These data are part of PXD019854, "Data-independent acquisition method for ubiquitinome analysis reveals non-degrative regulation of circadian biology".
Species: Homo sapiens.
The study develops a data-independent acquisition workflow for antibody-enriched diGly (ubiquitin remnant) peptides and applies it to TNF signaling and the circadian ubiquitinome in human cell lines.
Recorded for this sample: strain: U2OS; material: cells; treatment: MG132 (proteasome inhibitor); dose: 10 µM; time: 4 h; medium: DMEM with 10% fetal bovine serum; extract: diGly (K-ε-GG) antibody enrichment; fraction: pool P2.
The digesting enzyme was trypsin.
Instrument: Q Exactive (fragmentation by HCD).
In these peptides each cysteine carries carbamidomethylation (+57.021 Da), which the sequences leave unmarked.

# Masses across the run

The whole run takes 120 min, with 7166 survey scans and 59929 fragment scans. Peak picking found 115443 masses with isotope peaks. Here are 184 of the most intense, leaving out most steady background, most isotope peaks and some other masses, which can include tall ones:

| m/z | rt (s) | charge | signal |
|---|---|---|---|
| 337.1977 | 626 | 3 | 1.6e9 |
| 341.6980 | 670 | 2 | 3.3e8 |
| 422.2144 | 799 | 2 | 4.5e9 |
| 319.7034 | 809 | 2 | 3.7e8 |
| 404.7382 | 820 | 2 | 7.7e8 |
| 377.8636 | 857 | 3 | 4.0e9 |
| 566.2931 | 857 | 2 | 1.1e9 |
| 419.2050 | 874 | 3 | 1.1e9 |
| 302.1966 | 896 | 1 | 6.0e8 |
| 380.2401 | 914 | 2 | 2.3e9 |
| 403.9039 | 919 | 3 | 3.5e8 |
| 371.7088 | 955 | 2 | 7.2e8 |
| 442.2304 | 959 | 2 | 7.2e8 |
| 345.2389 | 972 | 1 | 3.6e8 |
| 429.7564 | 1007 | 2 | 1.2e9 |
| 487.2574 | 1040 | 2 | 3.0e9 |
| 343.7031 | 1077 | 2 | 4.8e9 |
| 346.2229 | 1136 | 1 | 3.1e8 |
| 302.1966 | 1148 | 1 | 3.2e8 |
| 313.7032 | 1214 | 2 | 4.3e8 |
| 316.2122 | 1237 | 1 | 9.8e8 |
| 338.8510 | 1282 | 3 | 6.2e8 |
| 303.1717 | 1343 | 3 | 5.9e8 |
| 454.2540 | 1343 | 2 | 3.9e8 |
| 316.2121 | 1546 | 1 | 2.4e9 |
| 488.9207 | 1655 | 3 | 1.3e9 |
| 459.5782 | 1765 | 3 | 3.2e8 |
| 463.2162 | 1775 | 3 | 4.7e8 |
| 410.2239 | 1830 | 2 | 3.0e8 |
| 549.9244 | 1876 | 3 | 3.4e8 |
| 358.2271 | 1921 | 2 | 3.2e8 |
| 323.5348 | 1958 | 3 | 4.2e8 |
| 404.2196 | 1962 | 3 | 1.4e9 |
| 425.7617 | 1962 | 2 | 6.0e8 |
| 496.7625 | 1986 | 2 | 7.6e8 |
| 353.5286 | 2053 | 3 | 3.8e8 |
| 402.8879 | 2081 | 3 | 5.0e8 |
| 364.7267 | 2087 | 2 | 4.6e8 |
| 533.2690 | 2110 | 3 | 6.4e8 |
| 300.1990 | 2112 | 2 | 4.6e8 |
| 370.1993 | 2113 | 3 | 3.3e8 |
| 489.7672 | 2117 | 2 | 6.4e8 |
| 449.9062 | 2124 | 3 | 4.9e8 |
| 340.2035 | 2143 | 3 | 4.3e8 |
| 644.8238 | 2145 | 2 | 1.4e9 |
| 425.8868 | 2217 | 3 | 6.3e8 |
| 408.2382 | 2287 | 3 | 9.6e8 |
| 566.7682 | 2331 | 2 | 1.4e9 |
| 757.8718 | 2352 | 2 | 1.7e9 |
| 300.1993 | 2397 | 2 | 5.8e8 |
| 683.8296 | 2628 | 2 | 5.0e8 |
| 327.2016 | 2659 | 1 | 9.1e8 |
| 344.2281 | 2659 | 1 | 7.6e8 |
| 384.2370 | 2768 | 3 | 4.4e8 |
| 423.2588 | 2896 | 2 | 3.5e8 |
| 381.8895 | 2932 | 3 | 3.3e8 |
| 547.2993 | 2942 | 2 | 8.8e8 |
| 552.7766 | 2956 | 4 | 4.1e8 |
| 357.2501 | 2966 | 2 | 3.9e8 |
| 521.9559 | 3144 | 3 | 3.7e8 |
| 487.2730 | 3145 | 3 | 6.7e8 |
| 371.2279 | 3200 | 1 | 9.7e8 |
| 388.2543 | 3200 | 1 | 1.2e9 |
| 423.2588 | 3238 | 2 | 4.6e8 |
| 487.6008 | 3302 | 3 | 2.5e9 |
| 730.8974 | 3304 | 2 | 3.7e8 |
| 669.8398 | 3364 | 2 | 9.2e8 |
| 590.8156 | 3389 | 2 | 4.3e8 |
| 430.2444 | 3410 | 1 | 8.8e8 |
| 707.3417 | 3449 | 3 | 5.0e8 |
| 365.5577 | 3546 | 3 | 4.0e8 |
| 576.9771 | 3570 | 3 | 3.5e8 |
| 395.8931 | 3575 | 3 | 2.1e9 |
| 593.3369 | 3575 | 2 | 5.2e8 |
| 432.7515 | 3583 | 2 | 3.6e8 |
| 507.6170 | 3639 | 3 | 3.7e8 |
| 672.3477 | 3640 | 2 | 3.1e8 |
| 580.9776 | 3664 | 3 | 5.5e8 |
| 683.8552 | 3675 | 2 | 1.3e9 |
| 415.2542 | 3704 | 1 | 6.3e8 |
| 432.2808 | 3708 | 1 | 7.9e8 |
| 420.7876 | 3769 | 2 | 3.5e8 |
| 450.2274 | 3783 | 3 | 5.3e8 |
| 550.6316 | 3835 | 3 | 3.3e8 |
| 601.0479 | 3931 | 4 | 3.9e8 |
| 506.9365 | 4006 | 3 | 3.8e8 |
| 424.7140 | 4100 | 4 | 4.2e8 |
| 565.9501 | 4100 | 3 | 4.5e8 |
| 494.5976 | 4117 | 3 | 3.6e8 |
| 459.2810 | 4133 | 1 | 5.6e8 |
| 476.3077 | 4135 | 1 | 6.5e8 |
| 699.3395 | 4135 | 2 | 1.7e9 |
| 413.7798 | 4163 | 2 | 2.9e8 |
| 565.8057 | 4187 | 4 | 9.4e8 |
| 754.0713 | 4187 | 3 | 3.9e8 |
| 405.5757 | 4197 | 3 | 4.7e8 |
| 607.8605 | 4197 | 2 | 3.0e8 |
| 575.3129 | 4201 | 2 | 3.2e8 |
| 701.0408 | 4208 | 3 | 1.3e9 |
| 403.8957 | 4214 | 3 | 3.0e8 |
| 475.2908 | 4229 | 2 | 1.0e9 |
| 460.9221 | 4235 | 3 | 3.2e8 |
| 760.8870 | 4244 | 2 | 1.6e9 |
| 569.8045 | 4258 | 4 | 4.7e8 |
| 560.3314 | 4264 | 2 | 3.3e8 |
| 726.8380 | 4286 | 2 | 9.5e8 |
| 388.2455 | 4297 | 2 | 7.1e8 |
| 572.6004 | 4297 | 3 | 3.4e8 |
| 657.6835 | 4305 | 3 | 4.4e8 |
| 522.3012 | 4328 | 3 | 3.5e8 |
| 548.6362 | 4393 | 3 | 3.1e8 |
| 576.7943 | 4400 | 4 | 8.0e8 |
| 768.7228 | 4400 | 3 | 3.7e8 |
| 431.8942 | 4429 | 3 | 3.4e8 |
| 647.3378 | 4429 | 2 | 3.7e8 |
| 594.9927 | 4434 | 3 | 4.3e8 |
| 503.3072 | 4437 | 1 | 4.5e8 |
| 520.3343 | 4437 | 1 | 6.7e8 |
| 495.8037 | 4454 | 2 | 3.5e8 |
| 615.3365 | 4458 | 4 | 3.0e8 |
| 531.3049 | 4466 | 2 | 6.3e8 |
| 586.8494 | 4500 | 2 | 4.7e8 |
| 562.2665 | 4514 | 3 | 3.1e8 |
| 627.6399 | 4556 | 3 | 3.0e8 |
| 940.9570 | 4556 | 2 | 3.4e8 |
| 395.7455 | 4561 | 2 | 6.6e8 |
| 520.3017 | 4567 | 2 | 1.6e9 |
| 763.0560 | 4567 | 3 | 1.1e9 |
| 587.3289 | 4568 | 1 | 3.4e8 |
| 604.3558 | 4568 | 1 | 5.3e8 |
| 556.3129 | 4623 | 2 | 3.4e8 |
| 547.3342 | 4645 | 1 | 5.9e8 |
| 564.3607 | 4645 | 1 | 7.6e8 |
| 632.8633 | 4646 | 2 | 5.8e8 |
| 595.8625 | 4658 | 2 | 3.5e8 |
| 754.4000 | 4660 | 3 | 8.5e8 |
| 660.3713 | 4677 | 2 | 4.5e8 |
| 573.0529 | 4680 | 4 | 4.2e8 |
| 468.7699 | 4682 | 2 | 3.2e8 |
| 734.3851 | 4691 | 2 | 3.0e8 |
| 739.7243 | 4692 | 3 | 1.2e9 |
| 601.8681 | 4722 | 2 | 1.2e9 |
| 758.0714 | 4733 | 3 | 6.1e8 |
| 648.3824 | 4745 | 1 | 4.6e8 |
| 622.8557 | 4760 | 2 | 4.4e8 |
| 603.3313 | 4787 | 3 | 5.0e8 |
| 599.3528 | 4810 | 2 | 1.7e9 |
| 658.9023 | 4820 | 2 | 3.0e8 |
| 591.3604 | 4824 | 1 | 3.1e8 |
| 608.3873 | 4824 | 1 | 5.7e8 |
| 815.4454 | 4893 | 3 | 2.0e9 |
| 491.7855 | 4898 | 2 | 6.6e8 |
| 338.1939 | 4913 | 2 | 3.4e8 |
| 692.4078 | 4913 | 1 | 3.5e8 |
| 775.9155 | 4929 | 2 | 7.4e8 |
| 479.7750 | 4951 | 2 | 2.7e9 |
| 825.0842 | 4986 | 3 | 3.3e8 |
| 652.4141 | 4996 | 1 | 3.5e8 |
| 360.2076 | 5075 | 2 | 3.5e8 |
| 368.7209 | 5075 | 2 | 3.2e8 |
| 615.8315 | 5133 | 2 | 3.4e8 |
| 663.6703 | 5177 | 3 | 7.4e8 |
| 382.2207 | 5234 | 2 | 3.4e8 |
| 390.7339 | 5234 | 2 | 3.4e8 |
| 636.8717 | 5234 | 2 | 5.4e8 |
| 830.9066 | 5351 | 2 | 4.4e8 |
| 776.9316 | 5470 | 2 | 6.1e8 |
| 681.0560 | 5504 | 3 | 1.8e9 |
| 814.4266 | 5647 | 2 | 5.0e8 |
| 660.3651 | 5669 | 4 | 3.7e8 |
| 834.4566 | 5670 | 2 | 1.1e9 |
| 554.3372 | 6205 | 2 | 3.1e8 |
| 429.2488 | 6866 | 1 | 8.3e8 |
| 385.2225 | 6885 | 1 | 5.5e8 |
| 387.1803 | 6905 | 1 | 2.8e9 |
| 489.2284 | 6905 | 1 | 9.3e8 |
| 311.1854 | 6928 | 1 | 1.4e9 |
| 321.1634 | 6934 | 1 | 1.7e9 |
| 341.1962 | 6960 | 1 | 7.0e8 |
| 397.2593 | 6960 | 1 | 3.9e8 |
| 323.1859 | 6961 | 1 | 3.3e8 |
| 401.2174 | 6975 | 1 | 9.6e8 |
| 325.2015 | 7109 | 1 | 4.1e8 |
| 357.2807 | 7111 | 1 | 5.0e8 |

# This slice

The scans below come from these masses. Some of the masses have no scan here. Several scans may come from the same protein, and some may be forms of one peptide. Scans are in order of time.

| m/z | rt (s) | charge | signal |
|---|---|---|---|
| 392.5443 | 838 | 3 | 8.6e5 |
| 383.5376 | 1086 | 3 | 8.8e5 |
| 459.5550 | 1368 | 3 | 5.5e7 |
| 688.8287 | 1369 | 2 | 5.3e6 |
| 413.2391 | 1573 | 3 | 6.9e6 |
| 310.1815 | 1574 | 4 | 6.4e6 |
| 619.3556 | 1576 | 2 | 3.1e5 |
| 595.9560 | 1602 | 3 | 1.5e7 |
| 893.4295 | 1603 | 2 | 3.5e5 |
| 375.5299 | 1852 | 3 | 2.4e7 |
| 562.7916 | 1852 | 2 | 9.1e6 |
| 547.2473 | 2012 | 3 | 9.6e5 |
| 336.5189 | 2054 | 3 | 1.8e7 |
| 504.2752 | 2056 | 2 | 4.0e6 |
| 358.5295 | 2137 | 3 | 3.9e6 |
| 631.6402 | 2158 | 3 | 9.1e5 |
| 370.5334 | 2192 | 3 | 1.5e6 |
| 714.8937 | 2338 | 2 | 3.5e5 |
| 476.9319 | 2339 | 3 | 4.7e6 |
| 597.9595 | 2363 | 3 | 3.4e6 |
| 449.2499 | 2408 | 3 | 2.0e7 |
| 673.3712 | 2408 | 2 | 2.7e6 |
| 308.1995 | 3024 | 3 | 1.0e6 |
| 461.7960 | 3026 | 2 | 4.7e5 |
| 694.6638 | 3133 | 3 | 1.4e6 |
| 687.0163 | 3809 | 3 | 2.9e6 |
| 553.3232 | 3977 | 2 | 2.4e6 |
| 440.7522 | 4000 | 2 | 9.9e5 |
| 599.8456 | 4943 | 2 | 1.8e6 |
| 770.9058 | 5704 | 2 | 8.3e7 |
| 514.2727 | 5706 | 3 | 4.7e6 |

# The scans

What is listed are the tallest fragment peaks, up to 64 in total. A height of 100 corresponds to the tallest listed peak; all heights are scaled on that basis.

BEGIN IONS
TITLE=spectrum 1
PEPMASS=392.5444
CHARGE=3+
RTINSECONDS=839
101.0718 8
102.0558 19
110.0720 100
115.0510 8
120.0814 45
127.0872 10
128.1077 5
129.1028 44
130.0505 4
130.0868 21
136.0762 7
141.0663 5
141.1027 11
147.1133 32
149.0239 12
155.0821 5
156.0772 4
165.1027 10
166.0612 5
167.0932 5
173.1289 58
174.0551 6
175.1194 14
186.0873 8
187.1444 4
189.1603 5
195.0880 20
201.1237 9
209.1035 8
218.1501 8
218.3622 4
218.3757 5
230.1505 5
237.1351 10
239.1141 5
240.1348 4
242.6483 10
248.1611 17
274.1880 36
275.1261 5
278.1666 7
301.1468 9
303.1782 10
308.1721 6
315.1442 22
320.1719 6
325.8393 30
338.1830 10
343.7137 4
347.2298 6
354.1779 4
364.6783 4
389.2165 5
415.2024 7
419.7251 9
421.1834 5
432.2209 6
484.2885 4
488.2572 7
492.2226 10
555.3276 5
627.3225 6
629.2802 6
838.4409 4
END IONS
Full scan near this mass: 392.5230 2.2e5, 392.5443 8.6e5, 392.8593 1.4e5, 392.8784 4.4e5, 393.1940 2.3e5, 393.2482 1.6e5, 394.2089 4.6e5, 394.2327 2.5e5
Peptide: TVHGPEAHVTK, probability 99%
Marked peaks:
mz,ion
110.0720,immonium H
173.1289,a2
129.1028,y1-H2O
147.1133,y1
325.8393,y9³⁺
130.0868,y1-NH3
102.0558,immonium E
248.1611,y2
242.6483,y4²⁺
338.1830,b3
201.1237,b2
419.7251,y8²⁺
415.2024,b8²⁺
488.2572,y9²⁺
278.1666,y5²⁺
347.2298,y3
308.1721,internal AHV
320.1719,b3-H2O
421.1834,internal HGPE
555.3276,y5
230.1505,y2-H2O
484.2885,y4
838.4409,y8

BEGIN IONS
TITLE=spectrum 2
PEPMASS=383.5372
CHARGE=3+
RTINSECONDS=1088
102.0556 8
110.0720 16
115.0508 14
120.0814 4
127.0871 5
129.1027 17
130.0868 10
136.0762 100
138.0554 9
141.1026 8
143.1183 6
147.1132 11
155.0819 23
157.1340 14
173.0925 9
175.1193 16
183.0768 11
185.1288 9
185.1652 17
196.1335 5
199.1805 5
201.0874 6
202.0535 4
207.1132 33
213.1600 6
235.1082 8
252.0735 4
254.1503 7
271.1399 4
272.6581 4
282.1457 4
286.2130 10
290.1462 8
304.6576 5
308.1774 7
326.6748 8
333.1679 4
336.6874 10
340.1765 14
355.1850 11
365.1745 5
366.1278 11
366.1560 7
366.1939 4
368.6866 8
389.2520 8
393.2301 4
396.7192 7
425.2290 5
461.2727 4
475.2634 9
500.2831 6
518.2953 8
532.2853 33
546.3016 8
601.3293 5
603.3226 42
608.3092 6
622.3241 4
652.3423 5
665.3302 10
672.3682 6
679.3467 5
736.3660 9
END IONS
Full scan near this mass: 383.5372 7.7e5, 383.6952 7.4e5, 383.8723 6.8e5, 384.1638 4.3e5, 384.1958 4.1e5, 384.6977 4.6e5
Peptide: EAVLAM[Oxidation]EK[GG]K, probability 95%
Marked peaks:
mz,ion
129.1027,y1-H2O
183.0768,b2-H2O
147.1132,y1
665.3302,y4
336.6874,y5-CH4SO²⁺
130.0868,y1-NH3
173.0925,a2
736.3660,y5
102.0556,a1
518.2953,y3
368.6866,y5²⁺
389.2520,y2
201.0874,b2
500.2831,y3-H2O
672.3682,y5-CH4SO
601.3293,y4-CH4SO
425.2290,y6²⁺
282.1457,b3-H2O
333.1679,y4²⁺
393.2301,y6-CH4SO²⁺

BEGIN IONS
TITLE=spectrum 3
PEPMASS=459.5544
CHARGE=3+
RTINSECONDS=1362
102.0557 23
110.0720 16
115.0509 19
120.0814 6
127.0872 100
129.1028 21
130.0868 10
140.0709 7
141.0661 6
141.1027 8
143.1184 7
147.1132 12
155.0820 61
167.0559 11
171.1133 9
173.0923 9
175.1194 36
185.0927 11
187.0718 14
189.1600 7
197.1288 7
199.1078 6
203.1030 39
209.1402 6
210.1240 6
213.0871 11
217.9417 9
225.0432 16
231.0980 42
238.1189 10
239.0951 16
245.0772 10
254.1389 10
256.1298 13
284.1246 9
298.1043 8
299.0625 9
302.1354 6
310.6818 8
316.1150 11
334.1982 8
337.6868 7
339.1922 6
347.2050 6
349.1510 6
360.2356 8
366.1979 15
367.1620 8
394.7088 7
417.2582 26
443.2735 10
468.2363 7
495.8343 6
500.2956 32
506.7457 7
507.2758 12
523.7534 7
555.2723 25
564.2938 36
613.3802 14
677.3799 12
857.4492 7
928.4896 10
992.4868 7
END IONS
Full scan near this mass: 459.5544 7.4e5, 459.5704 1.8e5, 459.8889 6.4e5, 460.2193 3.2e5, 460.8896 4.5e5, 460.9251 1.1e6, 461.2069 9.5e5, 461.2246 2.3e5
Peptide: GPTEADELM[Oxidation]K[GG]R, probability 99%
Marked peaks:
mz,ion
127.0872,a2
155.0820,b2
564.2938,y3
175.1194,y1
500.2956,y3-CH4SO
417.2582,y2
102.0557,immonium E
613.3802,y4-CH4SO
256.1298,b3
677.3799,y4
316.1150,internal EAD
238.1189,b3-H2O
928.4896,y7-CH4SO
284.1246,internal TEA-H2O
298.1043,internal EAD-H2O
367.1620,b4-H2O
992.4868,y7
394.7088,y5-H2O²⁺
857.4492,y6-CH4SO
302.1354,internal TEA
339.1922,y4²⁺

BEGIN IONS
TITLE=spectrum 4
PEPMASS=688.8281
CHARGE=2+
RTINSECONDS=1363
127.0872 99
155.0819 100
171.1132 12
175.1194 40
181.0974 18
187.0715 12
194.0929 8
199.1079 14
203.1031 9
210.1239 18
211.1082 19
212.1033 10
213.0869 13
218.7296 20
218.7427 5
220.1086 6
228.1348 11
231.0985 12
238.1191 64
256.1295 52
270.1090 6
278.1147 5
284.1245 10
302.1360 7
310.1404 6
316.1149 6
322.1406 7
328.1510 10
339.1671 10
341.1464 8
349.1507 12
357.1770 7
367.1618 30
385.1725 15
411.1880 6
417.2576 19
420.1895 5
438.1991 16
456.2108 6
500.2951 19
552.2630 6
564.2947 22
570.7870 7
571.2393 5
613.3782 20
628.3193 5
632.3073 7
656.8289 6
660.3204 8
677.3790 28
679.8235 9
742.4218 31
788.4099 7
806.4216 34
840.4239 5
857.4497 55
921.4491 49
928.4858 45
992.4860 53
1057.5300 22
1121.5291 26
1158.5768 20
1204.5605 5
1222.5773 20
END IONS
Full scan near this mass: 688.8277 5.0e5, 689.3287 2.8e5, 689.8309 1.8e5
The same neutral mass as scan 3, in a different charge state and at about the same time. The peaks in common include scan 3's b2, b3, y1, y2, y3, y4 and y7.
Peptide: GPTEADELM[Oxidation]K[GG]R, probability 99%
Marked peaks:
mz,ion
155.0819,b2
127.0872,a2
238.1191,b3-H2O
857.4497,y6-CH4SO
992.4860,y7
256.1295,b3
921.4491,y6
928.4858,y7-CH4SO
175.1194,y1
806.4216,y5
742.4218,y5-CH4SO
367.1618,b4-H2O
677.3790,y4
1121.5291,y8
1057.5300,y8-CH4SO
564.2947,y3
1158.5768,y9-CH4SO
613.3782,y4-CH4SO
1222.5773,y9
500.2951,y3-CH4SO
417.2576,y2
181.0974,internal PT-H2O
438.1991,b5-H2O
385.1725,b4
199.1079,internal PT
213.0869,internal TE-H2O
171.1132,internal PT-CO
187.0715,internal AD
231.0985,internal TE
228.1348,a3
328.1510,internal PTE
284.1245,internal TEA-H2O
679.8235,p-H2O²⁺
203.1031,internal TE-CO
660.3204,y10²⁺
788.4099,y5-H2O
357.1770,a4
302.1360,internal TEA
632.3073,internal ELM[Oxidation]K[GG]
456.2108,b5
310.1404,internal PTE-H2O
316.1149,internal EAD
552.2630,y8-H2O²⁺
656.8289,p-CH4SO²⁺
628.3193,y10-CH4SO²⁺
1204.5605,y9-H2O
571.2393,b6

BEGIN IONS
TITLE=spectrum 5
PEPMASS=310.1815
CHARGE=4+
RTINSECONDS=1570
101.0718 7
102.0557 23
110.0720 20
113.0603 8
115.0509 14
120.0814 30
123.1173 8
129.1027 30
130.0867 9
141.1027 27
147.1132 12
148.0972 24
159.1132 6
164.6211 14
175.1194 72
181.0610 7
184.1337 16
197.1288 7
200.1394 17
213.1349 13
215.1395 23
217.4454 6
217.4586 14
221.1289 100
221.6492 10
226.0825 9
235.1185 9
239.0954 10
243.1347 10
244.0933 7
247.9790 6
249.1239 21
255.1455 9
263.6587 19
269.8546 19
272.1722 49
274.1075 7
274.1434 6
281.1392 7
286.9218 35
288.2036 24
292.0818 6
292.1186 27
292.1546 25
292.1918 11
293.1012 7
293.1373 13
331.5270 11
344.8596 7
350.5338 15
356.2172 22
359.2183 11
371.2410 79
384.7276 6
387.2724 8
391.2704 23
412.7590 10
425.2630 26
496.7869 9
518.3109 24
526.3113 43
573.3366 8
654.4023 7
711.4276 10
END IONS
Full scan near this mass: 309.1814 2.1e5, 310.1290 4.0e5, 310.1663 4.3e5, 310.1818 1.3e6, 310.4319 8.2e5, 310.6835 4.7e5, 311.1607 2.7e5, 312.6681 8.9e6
Peptide: LENLK[GG]THLR, probability 99%
Marked peaks:
mz,ion
175.1194,y1
526.3113,y4
425.2630,y3
288.2036,y2
215.1395,a2
102.0557,immonium E
110.0720,immonium H
263.6587,y4²⁺
213.1349,y3²⁺
243.1347,b2
255.1455,y4-NH3²⁺
384.7276,y5²⁺

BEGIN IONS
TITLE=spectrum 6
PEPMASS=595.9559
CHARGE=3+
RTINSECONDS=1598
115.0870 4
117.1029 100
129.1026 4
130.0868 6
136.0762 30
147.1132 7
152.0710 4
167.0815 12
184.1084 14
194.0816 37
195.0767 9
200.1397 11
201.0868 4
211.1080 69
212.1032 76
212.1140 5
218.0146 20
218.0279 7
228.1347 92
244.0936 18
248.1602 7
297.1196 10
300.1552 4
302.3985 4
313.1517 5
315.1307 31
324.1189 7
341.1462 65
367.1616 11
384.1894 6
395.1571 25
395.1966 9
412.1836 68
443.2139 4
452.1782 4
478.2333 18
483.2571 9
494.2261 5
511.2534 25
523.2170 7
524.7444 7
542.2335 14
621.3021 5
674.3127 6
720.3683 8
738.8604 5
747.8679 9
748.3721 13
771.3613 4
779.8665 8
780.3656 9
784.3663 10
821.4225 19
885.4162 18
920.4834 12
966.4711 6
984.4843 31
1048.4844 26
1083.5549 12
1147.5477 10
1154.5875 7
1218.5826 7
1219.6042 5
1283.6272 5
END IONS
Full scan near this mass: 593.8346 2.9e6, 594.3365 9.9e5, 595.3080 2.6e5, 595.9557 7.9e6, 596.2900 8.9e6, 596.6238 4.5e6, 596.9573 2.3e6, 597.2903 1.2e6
Peptide: VQPNEAVYTK[GG]M[Oxidation]M[Oxidation]TK, probability 99%
Marked peaks:
mz,ion
228.1347,b2
211.1080,b2-NH3
412.1836,internal PNEA
341.1462,internal PNE
315.1307,internal NEA
984.4843,b9-H2O
136.0762,immonium Y
1048.4844,y7
511.2534,internal PNEAV
821.4225,y6-CH4SO
478.2333,y4-CH4SO
885.4162,y6
542.2335,y4
748.3721,y12-CH4SO²⁺ 13C
1083.5549,y8-CH4SO
200.1397,a2
784.3663,y5
1147.5477,y8
297.1196,internal NEA-H2O
747.8679,y12-CH4SO²⁺
395.1966,y3
780.3656,y12²⁺ 13C
720.3683,b7-H2O
779.8665,y12²⁺
524.7444,y7²⁺
1154.5875,y9-CH4SO
147.1132,y1
248.1602,y2
1218.5826,y9
674.3127,y10²⁺
130.0868,y1-NH3
1283.6272,y10-CH4SO
621.3021,b6-H2O
771.3613,y12-NH3²⁺
300.1552,internal EAV
443.2139,y6²⁺
129.1026,y1-H2O

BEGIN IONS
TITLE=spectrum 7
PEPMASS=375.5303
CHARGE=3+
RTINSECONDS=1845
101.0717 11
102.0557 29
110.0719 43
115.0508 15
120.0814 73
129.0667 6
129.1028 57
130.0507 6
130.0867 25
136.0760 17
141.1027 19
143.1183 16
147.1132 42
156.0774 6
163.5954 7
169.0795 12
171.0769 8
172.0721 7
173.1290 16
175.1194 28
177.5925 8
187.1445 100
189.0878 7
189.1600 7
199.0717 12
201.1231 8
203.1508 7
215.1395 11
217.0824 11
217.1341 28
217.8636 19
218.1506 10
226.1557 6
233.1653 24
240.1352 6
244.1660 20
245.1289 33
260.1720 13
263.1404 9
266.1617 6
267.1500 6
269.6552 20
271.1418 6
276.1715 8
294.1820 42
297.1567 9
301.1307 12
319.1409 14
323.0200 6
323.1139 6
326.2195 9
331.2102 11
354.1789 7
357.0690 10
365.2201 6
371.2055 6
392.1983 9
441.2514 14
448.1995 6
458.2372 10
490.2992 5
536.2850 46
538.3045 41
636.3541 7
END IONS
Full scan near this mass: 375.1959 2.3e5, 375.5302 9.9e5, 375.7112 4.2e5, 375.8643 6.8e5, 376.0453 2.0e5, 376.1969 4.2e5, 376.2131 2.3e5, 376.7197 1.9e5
Peptide: K[GG]QSEPFFK, probability 99%
Marked peaks:
mz,ion
120.0814,immonium F
129.1028,y1-H2O
294.1820,y2
147.1132,y1
538.3045,y4
102.0557,immonium E
130.0867,y1-NH3
269.6552,y4²⁺
441.2514,y3
101.0717,immonium Q
458.2372,b3
392.1983,internal PFF
276.1715,y2-H2O
177.5925,b2-NH3²⁺
354.1789,b2-NH3
371.2055,b2

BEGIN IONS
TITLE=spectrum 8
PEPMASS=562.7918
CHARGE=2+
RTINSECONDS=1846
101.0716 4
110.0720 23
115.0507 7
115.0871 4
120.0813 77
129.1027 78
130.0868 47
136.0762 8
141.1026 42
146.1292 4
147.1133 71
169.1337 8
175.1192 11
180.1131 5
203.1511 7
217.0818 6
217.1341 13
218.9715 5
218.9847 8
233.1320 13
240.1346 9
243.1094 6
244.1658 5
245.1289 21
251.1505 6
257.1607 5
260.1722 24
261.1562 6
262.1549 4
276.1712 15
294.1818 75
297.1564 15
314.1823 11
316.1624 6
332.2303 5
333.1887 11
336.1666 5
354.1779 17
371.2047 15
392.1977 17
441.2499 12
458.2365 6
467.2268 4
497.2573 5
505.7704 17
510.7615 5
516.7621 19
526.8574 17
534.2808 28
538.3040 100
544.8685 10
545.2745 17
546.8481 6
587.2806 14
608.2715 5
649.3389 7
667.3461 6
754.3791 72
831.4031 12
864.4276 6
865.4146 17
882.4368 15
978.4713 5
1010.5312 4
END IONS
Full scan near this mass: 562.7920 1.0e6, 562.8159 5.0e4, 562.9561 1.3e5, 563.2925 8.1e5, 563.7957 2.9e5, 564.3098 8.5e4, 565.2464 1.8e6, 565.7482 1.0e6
Same neutral mass as scan 7, in a different charge state and at about the same time. Shared peaks include that scan's b2, b3, y1, y2, y3 and y4.
Peptide: K[GG]QSEPFFK, probability 99%
Marked peaks:
mz,ion
538.3040,y4
129.1027,y1-H2O
120.0813,immonium F
294.1818,y2
754.3791,y6
147.1133,y1
130.0868,y1-NH3
245.1289,internal PF
865.4146,y7-NH3
392.1977,internal PFF
354.1779,b2-NH3
882.4368,y7
371.2047,b2
276.1712,y2-H2O
587.2806,b4
217.1341,internal PF-CO
831.4031,b6
441.2499,y3
649.3389,y5-H2O
217.0818,internal SE
458.2365,b3
864.4276,y7-H2O
667.3461,y5
978.4713,b7
101.0716,immonium Q

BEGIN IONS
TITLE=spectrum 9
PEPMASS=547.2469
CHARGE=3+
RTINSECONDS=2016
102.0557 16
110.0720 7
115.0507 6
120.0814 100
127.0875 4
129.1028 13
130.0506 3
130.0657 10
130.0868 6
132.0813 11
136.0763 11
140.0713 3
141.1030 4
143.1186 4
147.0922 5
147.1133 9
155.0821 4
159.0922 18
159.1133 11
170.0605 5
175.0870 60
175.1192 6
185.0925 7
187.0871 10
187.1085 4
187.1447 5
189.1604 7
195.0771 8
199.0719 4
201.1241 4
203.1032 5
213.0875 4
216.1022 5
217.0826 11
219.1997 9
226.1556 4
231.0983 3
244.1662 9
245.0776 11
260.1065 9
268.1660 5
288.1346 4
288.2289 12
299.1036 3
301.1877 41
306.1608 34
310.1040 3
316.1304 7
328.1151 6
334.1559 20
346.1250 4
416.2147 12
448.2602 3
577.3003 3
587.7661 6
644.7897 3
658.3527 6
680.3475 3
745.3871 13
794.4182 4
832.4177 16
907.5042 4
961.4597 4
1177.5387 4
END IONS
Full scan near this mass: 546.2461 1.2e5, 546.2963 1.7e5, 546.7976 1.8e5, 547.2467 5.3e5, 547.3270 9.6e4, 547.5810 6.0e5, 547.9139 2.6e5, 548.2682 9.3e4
Peptide: FWETDESSK[GG]DGPK, probability 99%
Marked peaks:
mz,ion
120.0814,immonium F
301.1877,y3
306.1608,a2
334.1559,b2
159.0922,immonium W
102.0557,immonium E
832.4177,y7
129.1028,y1-H2O
745.3871,y6
416.2147,y4
245.0776,internal DE
217.0826,internal TD
244.1662,y2
147.1133,y1
316.1304,internal WE
328.1151,internal ETD-H2O
658.3527,y5
130.0868,y1-NH3
203.1032,internal ET-CO
199.0719,internal TD-H2O
288.1346,internal WE-CO
961.4597,y8
213.0875,internal ET-H2O
346.1250,internal ETD
1177.5387,y10
127.0875,internal GP-CO
155.0821,internal GP
226.1556,y2-H2O
231.0983,internal ET
644.7897,y11-H2O²⁺

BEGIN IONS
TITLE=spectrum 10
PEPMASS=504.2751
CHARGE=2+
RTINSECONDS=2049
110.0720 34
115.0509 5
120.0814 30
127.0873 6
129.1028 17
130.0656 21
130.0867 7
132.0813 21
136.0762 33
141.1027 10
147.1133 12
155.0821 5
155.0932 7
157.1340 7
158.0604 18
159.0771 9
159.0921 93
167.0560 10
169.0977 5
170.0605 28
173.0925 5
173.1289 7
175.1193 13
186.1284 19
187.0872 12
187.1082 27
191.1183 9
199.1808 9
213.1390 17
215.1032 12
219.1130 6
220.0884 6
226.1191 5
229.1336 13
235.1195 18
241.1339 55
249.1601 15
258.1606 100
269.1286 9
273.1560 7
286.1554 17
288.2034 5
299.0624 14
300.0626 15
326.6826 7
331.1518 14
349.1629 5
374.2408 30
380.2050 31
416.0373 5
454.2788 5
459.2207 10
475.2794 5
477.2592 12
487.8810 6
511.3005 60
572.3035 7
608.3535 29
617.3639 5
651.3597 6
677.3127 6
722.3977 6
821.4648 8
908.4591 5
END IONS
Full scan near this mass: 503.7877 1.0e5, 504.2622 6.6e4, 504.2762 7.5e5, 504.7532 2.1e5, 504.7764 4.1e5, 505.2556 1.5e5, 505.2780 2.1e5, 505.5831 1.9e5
Peptide: WVNPHK[GG]L, probability 99%
Marked peaks:
mz,ion
258.1606,a2
159.0921,immonium W
511.3005,y3
110.0720,immonium H
374.2408,y2
608.3535,y4
286.1554,b2
477.2592,internal PHK[GG]
821.4648,y6
722.3977,y5
349.1629,internal NPH

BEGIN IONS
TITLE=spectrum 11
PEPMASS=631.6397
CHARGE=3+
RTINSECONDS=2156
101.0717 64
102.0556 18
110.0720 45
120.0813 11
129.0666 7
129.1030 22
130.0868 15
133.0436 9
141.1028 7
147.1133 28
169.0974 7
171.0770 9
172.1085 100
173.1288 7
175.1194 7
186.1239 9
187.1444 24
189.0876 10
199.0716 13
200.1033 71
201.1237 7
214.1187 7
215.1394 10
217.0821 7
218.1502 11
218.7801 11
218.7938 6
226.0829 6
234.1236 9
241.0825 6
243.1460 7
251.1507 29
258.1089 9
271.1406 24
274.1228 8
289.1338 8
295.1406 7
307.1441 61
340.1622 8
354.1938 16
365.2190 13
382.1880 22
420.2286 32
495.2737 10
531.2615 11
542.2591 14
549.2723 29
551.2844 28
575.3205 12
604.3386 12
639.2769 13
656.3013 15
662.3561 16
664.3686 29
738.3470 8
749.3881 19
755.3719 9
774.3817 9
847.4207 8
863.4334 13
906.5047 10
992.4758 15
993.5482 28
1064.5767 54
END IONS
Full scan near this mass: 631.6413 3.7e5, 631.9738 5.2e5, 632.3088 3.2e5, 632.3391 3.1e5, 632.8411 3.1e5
Peptide: ESTK[GG]NVQENSLEICK, probability 99%
Marked peaks:
mz,ion
101.0717,immonium Q
307.1441,y2
420.2286,y3
549.2723,y4
147.1133,y1
129.1030,y1-H2O
749.3881,y6
102.0556,a1
662.3561,y5
992.4758,y8
130.0868,y1-NH3
656.3013,b5-H2O
542.2591,b4-H2O
199.0716,b2-H2O
863.4334,y7
531.2615,y4-H2O
189.0876,a2
133.0436,immonium C(cam)
755.3719,b6-H2O
289.1338,y2-H2O
217.0821,b2

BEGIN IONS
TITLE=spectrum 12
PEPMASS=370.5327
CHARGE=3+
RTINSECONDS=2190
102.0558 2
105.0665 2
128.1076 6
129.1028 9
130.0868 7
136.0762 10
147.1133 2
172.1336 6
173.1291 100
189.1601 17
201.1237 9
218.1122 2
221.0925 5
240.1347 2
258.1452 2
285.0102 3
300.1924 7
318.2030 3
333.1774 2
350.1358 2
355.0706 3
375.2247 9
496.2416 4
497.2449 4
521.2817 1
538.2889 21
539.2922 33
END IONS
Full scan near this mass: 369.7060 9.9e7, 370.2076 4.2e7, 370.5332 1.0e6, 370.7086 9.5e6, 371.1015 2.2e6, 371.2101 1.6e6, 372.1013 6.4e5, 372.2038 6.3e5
Peptide: SLK[GG]EYVEK, probability 65%
Marked peaks:
mz,ion
173.1291,a2
538.2889,y4
136.0762,immonium Y
201.1237,b2
129.1028,y1-H2O
375.2247,y3
130.0868,y1-NH3
258.1452,y2-H2O
147.1133,y1
102.0558,immonium E

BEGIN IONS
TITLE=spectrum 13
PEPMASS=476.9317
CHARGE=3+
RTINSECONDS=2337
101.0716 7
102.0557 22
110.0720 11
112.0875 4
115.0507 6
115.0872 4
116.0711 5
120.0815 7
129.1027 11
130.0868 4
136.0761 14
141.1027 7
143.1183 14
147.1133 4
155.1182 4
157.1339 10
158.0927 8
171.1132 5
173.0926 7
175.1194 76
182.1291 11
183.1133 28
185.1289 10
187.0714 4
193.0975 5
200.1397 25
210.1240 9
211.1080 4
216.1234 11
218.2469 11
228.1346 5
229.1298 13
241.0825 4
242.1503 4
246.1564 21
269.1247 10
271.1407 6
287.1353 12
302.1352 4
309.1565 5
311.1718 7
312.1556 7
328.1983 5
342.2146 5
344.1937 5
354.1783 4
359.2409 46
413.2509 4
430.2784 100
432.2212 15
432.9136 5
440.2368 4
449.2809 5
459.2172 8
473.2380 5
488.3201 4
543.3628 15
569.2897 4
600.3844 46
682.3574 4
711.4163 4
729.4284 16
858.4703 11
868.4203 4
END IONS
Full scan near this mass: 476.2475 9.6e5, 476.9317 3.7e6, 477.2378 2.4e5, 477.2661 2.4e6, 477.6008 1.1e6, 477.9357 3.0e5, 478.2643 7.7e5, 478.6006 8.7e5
Peptide: QVTK[GG]EEGLALAR, probability 99%
Marked peaks:
mz,ion
430.2784,y4
175.1194,y1
359.2409,y3
600.3844,y6
200.1397,a2
102.0557,immonium E
246.1564,y2
729.4284,y7
543.3628,y5
143.1183,internal GL-CO
229.1298,y2-NH3
858.4703,y8
185.1289,internal LA
157.1339,internal LA-CO
210.1240,b2-H2O
158.0927,y1-NH3
101.0716,a1
311.1718,b3-H2O
312.1556,b3-NH3
171.1132,internal GL
473.2380,internal TK[GG]E
228.1346,b2
344.1937,internal TK[GG]
342.2146,y3-NH3
242.1503,internal GLA
413.2509,y4-NH3
112.0875,immonium R-NH3
187.0714,internal EG
211.1080,b2-NH3
711.4163,y7-H2O
682.3574,b5-H2O
868.4203,b7-H2O

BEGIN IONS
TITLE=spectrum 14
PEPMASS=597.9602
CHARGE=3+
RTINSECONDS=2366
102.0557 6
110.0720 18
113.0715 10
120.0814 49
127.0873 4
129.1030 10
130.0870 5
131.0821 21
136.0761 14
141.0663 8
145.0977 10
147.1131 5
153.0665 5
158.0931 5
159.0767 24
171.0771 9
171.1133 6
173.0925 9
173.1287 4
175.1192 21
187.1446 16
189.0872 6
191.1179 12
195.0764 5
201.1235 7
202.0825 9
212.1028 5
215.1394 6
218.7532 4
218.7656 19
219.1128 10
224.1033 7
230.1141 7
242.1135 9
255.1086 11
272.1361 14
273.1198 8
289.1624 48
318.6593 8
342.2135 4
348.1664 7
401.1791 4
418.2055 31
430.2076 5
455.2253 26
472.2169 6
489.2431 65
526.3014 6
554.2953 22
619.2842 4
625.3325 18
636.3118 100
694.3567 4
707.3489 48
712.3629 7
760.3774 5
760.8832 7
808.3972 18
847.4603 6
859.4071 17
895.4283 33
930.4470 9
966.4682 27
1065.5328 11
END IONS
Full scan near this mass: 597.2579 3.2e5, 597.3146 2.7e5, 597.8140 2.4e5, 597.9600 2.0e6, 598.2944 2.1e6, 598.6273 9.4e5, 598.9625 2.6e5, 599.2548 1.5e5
Peptide: ASNPDK[GG]VASTAFAENR, probability 99%
Marked peaks:
mz,ion
636.3118,y5
489.2431,y4
120.0814,immonium F
707.3489,y6
289.1624,y2
895.4283,y8
418.2055,y3
966.4682,y9
455.2253,internal PDK[GG]
159.0767,b2
554.2953,internal PDK[GG]V
175.1192,y1
131.0821,a2
625.3325,internal PDK[GG]VA
808.3972,y7
272.1361,y2-NH3
191.1179,internal AF-CO
1065.5328,y10
255.1086,b3-H2O
219.1128,internal AF
145.0977,internal TA-CO
173.0925,internal TA
202.0825,internal SN
171.0771,internal ST-H2O
273.1198,b3
318.6593,y5²⁺
141.0663,b2-H2O
760.8832,y13²⁺ 13C
712.3629,internal PDK[GG]VAS
171.1133,internal VA
472.2169,y4-NH3
189.0872,internal ST
102.0557,immonium E
760.3774,y13²⁺
212.1028,internal NP
158.0931,y1-NH3
401.1791,y3-NH3
342.2135,internal K[GG]V
619.2842,y5-NH3

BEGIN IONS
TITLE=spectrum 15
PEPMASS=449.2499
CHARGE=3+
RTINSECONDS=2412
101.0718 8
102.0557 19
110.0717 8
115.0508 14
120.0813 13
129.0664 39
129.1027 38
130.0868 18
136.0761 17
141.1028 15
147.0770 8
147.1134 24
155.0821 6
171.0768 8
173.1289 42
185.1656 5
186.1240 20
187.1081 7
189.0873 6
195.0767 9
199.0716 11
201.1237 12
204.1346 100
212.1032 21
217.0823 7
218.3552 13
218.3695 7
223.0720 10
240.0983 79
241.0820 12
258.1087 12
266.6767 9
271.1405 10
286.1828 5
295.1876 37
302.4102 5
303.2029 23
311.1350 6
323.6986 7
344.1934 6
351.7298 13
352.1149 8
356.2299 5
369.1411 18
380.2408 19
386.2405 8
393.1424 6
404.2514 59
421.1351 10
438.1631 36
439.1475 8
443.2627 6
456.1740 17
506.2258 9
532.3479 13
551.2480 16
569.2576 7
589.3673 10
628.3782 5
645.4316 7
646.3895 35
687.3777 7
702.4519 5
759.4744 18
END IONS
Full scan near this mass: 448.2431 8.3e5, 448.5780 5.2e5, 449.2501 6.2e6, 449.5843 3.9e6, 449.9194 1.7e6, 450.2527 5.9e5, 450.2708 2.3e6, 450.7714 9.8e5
Peptide: EQESILK[GG]TVGK, probability 99%
Marked peaks:
mz,ion
204.1346,y2
240.0983,b2-H2O
404.2514,y4
173.1289,internal SI-CO
129.1027,y1-H2O
646.3895,y5
147.1134,y1
303.2029,y3
186.1240,y2-H2O
102.0557,a1
380.2408,y6²⁺
369.1411,b3-H2O
759.4744,y6
130.0868,y1-NH3
456.1740,b4-H2O
258.1087,b2
241.0820,b2-NH3
201.1237,internal SI
199.0716,internal ES-H2O
386.2405,y4-H2O
101.0718,immonium Q
323.6986,y5²⁺
569.2576,b5-H2O
187.1081,y2-NH3
217.0823,internal ES
443.2627,internal K[GG]TV
189.0873,internal ES-CO
344.1934,internal K[GG]T
356.2299,internal LK[GG]
628.3782,y5-H2O

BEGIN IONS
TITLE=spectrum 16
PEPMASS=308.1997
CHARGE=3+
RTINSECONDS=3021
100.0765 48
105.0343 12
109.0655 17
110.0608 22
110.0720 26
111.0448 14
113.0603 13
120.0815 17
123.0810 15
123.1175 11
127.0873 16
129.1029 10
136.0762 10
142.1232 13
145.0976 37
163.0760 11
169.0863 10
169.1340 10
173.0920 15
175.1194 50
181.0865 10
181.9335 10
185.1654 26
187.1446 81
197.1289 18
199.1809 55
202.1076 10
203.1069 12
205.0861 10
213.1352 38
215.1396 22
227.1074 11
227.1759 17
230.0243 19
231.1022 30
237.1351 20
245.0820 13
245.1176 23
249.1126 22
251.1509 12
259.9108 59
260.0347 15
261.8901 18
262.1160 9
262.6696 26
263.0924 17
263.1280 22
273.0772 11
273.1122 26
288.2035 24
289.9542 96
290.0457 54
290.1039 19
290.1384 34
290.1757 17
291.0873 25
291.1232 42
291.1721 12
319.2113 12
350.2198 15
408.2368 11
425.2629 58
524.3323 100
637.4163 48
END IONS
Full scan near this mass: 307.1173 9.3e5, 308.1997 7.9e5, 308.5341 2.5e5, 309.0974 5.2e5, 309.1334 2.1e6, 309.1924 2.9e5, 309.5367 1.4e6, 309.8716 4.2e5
Peptide: ATLIVHLR, probability 99%
Marked peaks:
mz,ion
524.3323,y4
425.2629,y3
175.1194,y1
637.4163,y5
213.1352,y3²⁺
145.0976,a2
262.6696,y4²⁺
110.0720,immonium H
288.2035,y2
173.0920,b2
350.2198,internal IVH
319.2113,y5²⁺
408.2368,y3-NH3

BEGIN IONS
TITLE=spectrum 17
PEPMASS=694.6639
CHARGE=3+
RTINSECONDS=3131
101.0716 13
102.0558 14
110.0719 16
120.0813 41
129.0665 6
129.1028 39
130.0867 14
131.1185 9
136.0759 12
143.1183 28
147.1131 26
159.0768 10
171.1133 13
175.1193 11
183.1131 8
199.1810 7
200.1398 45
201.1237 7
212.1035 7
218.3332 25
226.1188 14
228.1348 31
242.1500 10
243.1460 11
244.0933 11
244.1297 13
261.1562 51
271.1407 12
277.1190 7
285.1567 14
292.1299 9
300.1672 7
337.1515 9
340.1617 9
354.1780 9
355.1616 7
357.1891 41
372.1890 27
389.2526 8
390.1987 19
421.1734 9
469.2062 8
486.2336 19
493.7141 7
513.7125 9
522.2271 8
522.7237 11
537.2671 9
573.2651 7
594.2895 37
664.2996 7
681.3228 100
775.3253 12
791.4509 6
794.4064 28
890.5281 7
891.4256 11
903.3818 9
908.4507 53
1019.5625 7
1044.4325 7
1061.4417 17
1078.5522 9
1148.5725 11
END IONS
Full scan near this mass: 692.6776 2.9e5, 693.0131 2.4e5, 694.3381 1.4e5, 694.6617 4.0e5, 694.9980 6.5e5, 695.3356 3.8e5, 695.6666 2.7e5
Peptide: NK[GG]ESSDQTGINISGFENK, probability 99%
Marked peaks:
mz,ion
681.3228,y6
908.4507,y8
261.1562,y2
200.1398,internal IN-CO
120.0813,immonium F
357.1891,b2
129.1028,y1-H2O
594.2895,y5
228.1348,internal IN
794.4064,y7
143.1183,internal GI-CO
372.1890,y3-H2O
147.1131,y1
486.2336,b3
390.1987,y3
1061.4417,b9
285.1567,internal GIN
102.0558,immonium E
130.0867,y1-NH3
244.1297,y2-NH3
171.1133,internal GI
101.0716,immonium Q
775.3253,b6
243.1460,y2-H2O
891.4256,y8-NH3
244.0933,internal DQ
522.7237,b9-H2O²⁺ 13C
159.0768,internal TG
421.1734,internal SGFE
903.3818,b7
1078.5522,y10
340.1617,b2-NH3
537.2671,y4
292.1299,internal SGF
522.2271,b9-H2O²⁺
183.1131,internal IS-H2O
469.2062,b3-NH3
277.1190,internal FE
664.2996,y6-NH3
493.7141,b8-H2O²⁺
573.2651,b4
1044.4325,b9-NH3
201.1237,internal IS

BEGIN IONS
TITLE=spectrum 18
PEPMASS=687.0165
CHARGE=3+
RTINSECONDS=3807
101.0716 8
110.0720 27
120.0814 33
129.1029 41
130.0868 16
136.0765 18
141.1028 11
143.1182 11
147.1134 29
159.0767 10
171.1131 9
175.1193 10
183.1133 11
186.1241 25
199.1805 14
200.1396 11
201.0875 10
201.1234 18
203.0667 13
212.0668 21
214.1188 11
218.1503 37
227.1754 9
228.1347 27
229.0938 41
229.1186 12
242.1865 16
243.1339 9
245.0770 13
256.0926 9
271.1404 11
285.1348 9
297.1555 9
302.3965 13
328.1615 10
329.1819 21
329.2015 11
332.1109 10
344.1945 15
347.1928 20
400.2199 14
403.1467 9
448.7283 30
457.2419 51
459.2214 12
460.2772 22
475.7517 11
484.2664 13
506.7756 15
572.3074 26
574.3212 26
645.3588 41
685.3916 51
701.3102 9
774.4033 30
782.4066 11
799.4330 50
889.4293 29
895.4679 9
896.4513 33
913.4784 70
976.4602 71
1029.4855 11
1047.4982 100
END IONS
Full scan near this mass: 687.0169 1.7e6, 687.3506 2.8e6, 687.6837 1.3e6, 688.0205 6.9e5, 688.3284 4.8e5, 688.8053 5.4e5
Peptide: TK[GG]DLLNNVASDEANLEAK, probability 99%
Marked peaks:
mz,ion
1047.4982,y10
976.4602,y9
913.4784,b7
685.3916,b5
457.2419,b7²⁺
799.4330,b6
129.1029,y1-H2O
229.0938,internal NN
645.3588,y6
218.1503,y2
896.4513,b7-NH3
774.4033,y7
448.7283,b7-NH3²⁺
889.4293,y8
147.1134,y1
228.1347,internal LN
574.3212,y5
572.3074,b4
186.1241,internal NV-CO
460.2772,y4
329.1819,y3-H2O
347.1928,y3
201.1234,y2-NH3
130.0868,y1-NH3
344.1945,b2
506.7756,b8²⁺
400.2199,b6²⁺
199.1805,internal LL-CO
203.0667,internal SD
245.0770,internal DE
459.2214,b3
229.1186,internal DL
1029.4855,y10-H2O
200.1396,y2-H2O
214.1188,internal NV
143.1182,internal VA-CO
782.4066,b6-NH3
328.1615,internal NNV
159.0767,internal AS
332.1109,internal SDE
201.0875,internal EA
171.1131,internal VA
895.4679,b7-H2O
227.1754,internal LL
243.1339,internal LE
403.1467,internal ASDE

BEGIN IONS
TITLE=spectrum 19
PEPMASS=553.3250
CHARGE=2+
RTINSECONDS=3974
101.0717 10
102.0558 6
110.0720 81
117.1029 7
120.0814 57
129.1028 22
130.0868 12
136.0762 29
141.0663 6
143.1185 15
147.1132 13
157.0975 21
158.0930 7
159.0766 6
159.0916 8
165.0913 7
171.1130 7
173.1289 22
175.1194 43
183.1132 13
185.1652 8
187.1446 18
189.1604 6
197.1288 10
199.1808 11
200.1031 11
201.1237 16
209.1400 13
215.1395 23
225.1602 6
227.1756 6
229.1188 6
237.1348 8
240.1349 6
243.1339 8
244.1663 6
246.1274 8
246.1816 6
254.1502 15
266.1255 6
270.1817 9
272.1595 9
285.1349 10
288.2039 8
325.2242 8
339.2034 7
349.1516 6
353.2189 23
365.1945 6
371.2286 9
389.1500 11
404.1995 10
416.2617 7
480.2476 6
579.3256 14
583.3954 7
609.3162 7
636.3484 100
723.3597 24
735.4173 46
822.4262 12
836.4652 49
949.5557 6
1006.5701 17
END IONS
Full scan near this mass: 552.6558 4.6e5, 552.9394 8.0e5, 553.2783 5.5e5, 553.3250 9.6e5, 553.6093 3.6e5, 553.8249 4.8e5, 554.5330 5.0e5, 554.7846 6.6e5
Peptide: VGLTVGYQIR, probability 99%
Marked peaks:
mz,ion
636.3484,y5
836.4652,y7
735.4173,y6
175.1194,y1
136.0762,immonium Y
353.2189,b4-H2O
215.1395,internal LT
129.1028,a2
173.1289,internal TV-CO
157.0975,b2
187.1446,internal LT-CO
1006.5701,y9
201.1237,internal TV
143.1185,internal GL-CO
254.1502,internal GLT-H2O
579.3256,y4
183.1132,internal TV-H2O
197.1288,internal LT-H2O
101.0717,immonium Q
270.1817,b3
371.2286,b4
272.1595,internal GLT
288.2039,y2
171.1130,internal GL
158.0930,y1-NH3
416.2617,y3
349.1516,internal GYQ
949.5557,y8

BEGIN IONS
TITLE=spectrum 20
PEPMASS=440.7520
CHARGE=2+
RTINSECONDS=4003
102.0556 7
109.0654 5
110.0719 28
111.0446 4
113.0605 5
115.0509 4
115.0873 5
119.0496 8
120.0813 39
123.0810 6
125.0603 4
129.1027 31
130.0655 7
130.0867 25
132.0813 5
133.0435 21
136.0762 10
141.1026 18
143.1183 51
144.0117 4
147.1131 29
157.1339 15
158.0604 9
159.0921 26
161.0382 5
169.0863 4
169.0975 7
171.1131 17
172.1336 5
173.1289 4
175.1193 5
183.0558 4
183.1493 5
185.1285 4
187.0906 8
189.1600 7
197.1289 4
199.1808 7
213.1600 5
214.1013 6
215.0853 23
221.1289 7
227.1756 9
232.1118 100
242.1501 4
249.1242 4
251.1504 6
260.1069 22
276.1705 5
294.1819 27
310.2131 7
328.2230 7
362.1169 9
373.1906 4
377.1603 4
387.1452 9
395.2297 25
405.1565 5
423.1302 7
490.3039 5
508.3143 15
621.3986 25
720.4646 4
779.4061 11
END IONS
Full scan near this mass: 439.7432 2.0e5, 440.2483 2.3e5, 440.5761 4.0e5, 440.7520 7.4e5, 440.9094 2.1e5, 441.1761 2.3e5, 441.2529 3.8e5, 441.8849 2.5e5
Peptide: CVILTFK, probability 99%
Marked peaks:
mz,ion
232.1118,a2
120.0813,immonium F
129.1027,y1-H2O
147.1131,y1
294.1819,y2
621.3986,y5
130.0867,y1-NH3
395.2297,y3
260.1069,b2
133.0435,a1
508.3143,y4
227.1756,internal IL
199.1808,internal IL-CO
221.1289,internal TF-CO
310.2131,internal ILT-H2O
328.2230,internal ILT
213.1600,internal VI
490.3039,y4-H2O
276.1705,y2-H2O
720.4646,y6
373.1906,b3
249.1242,internal TF

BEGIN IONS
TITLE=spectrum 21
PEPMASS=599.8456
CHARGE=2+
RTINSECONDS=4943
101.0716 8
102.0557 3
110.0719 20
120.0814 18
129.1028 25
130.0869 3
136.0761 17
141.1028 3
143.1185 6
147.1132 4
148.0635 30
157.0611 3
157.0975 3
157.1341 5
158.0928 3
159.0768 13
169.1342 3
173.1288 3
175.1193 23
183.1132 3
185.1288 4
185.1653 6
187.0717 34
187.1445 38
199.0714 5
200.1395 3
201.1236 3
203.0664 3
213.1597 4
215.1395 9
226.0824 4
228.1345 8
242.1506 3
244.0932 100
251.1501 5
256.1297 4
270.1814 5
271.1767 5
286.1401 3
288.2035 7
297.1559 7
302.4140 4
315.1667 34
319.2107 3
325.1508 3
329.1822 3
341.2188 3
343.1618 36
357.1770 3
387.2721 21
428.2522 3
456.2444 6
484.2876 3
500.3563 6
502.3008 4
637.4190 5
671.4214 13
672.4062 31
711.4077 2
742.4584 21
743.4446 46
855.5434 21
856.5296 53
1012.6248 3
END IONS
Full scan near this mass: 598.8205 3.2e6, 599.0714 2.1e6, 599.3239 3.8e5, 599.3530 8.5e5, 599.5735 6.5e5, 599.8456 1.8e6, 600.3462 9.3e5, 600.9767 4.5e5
Peptide: no peptide assigned

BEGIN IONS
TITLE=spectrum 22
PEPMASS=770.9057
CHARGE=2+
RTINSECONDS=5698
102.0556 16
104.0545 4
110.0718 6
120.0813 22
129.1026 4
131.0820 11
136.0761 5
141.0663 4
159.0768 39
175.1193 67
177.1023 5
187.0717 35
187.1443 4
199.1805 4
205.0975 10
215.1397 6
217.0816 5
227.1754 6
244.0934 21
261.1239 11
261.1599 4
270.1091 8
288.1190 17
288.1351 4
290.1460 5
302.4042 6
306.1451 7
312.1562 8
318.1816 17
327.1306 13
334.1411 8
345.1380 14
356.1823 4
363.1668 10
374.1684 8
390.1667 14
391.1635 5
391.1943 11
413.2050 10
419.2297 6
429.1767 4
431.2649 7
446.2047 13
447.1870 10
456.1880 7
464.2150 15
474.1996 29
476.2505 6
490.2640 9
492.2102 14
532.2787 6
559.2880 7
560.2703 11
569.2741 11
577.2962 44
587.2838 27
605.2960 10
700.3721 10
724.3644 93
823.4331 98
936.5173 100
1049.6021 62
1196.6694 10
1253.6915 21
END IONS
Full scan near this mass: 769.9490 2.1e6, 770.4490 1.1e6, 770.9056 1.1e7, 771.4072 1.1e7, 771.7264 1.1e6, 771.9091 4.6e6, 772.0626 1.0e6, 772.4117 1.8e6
Peptide: TGEGFLLVFSVTDR, probability 99%
Marked peaks:
mz,ion
936.5173,y8
823.4331,y7
724.3644,y6
175.1193,y1
1049.6021,y9
577.2962,y5
159.0768,b2
187.0717,internal GE
474.1996,b5-H2O
587.2838,b6-H2O
120.0813,immonium F
244.0934,internal GEG
1253.6915,y11
318.1816,internal GFL
288.1190,b3
102.0556,immonium E
464.2150,a5
345.1380,b4
492.2102,b5
327.1306,b4-H2O
131.0820,a2
391.1943,y3
560.2703,y5-NH3
1196.6694,y10
205.0975,internal GF
700.3721,b7-H2O
605.2960,b6
490.2640,y4
270.1091,b3-H2O
334.1411,internal EGF
374.1684,y3-NH3
559.2880,y5-H2O
431.2649,internal GFLL
227.1754,internal LL
177.1023,internal GF-CO
391.1635,internal GEGF
290.1460,y2
217.0816,internal TD
261.1599,internal FL
141.0663,b2-H2O
199.1805,internal LL-CO

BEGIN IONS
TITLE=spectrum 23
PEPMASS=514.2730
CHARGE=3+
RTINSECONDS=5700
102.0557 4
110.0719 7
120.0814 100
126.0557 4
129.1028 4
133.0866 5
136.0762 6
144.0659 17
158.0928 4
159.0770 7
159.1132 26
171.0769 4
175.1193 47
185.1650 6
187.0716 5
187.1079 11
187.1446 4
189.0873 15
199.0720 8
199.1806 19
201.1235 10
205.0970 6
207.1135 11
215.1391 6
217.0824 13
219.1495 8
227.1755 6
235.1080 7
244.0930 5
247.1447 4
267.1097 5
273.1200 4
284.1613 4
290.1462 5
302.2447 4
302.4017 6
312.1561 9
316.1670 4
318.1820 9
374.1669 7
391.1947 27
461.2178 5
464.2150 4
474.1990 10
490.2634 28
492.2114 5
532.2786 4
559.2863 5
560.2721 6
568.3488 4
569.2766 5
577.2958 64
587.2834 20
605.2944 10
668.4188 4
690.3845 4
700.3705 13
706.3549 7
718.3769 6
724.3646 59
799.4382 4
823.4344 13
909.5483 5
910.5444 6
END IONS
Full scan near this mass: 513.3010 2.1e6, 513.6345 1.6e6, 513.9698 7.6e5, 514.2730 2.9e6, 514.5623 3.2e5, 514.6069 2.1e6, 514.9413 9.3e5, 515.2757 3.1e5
Same neutral mass as scan 22, in a different charge state and at about the same time. The peaks in common include that scan's b6, y1, y2, y3, y4, y5, y6 and y7.
Peptide: TGEGFLLVFSVTDR, probability 99%
Marked peaks:
mz,ion
120.0814,immonium F
577.2958,y5
724.3646,y6
175.1193,y1
490.2634,y4
391.1947,y3
159.1132,internal SV-CO
587.2834,b6-H2O
199.1806,internal LL-CO
189.0873,internal TD-CO
217.0824,internal TD
700.3705,b7-H2O
823.4344,y7
207.1135,internal FS-CO
187.1079,internal SV
474.1990,b5-H2O
605.2944,b6
201.1235,internal VT
318.1820,internal GFL
199.0720,internal TD-H2O
219.1495,internal VF-CO
235.1080,internal FS
374.1669,y3-NH3
706.3549,y6-H2O
159.0770,b2
560.2721,y5-NH3
718.3769,b7
227.1755,internal LL
205.0970,internal GF
492.2114,b5
187.0716,internal GE
244.0930,internal GEG
559.2863,y5-H2O
290.1462,y2
158.0928,y1-NH3
464.2150,a5
690.3845,a7
799.4382,b8-H2O
273.1200,y2-NH3
102.0557,immonium E
247.1447,internal VF

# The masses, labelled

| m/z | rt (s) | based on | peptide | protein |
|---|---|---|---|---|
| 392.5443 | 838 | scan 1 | TVHGPEAHVTK | GLI3 |
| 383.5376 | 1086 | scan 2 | EAVLAM[Oxidation]EK[GG]K | RIT1 |
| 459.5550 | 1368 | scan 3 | GPTEADELM[Oxidation]K[GG]R | G6PD |
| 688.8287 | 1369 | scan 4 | GPTEADELM[Oxidation]K[GG]R | G6PD |
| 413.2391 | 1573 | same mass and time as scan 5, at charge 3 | LENLK[GG]THLR | GLI3 (or a close relative) |
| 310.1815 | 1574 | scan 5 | LENLK[GG]THLR | GLI3 (or a close relative) |
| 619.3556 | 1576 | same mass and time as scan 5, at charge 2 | LENLK[GG]THLR | GLI3 (or a close relative) |
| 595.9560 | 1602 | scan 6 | VQPNEAVYTK[GG]M[Oxidation]M[Oxidation]TK | G6PD |
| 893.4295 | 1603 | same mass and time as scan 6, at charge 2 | VQPNEAVYTK[GG]M[Oxidation]M[Oxidation]TK | G6PD |
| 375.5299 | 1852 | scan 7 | K[GG]QSEPFFK | G6PD |
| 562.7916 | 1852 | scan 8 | K[GG]QSEPFFK | G6PD |
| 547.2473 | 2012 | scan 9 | FWETDESSK[GG]DGPK | PUM1 |
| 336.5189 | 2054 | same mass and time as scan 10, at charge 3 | WVNPHK[GG]L | G6PD |
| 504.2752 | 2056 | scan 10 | WVNPHK[GG]L | G6PD |
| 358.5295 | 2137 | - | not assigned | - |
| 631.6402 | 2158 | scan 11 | ESTK[GG]NVQENSLEICK | DHX57 |
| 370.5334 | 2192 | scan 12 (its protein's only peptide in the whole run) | SLK[GG]EYVEK (uncertain) | IZUMO3, if the peptide is right (rests on one peptide) |
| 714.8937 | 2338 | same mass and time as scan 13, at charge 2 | QVTK[GG]EEGLALAR | RIT1 |
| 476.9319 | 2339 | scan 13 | QVTK[GG]EEGLALAR | RIT1 |
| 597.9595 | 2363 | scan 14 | ASNPDK[GG]VASTAFAENR | USP1 |
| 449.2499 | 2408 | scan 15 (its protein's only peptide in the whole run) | EQESILK[GG]TVGK | SLC35F5 (rests on one peptide) |
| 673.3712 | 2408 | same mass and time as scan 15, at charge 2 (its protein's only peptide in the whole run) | EQESILK[GG]TVGK | SLC35F5 (rests on one peptide) |
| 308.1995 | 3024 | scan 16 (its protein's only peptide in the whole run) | ATLIVHLR | ZNF250 (rests on one peptide) |
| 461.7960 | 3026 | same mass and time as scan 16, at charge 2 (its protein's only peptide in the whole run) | ATLIVHLR | ZNF250 (rests on one peptide) |
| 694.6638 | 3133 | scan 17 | NK[GG]ESSDQTGINISGFENK | USP1 |
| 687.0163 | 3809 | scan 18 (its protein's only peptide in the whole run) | TK[GG]DLLNNVASDEANLEAK | CLUAP1 (rests on one peptide) |
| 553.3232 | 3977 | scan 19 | VGLTVGYQIR | DHX57 |
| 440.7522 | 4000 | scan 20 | CVILTFK | G6PD |
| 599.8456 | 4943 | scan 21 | not assigned | - |
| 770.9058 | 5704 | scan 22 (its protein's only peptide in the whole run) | TGEGFLLVFSVTDR | RRAS2 (rests on one peptide) |
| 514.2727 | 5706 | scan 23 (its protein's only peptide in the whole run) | TGEGFLLVFSVTDR | RRAS2 (rests on one peptide) |

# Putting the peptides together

- Scans 1 and 5: 2 peptides of Transcriptional activator GLI3 (GLI3, P10071). These scans cover residues 560-568 and 630-640 of its 1580 residues. 1 of the peptides could also come from a close relative.
- Scans 2 and 13: 2 peptides of GTP-binding protein Rit1 (RIT1, Q92963). These scans cover residues 143-154 and 188-196 of its 219 residues.
- Scans 3, 4, 6, 7, 8, 10 and 20: 5 peptides of Glucose-6-phosphate 1-dehydrogenase (G6PD, P11413). These scans cover residues 82-89, 232-238, 394-407, 488-498 and 509-515 of its 515 residues.
- Scans 11 and 19: 2 peptides of Putative ATP-dependent RNA helicase DHX57 (DHX57, Q6P158). These scans cover residues 292-306 and 621-630 of its 1386 residues.
- Scans 14 and 17: 2 peptides of Ubiquitin carboxyl-terminal hydrolase 1 (USP1, O94782). These scans cover residues 684-699 and 715-732 of its 785 residues.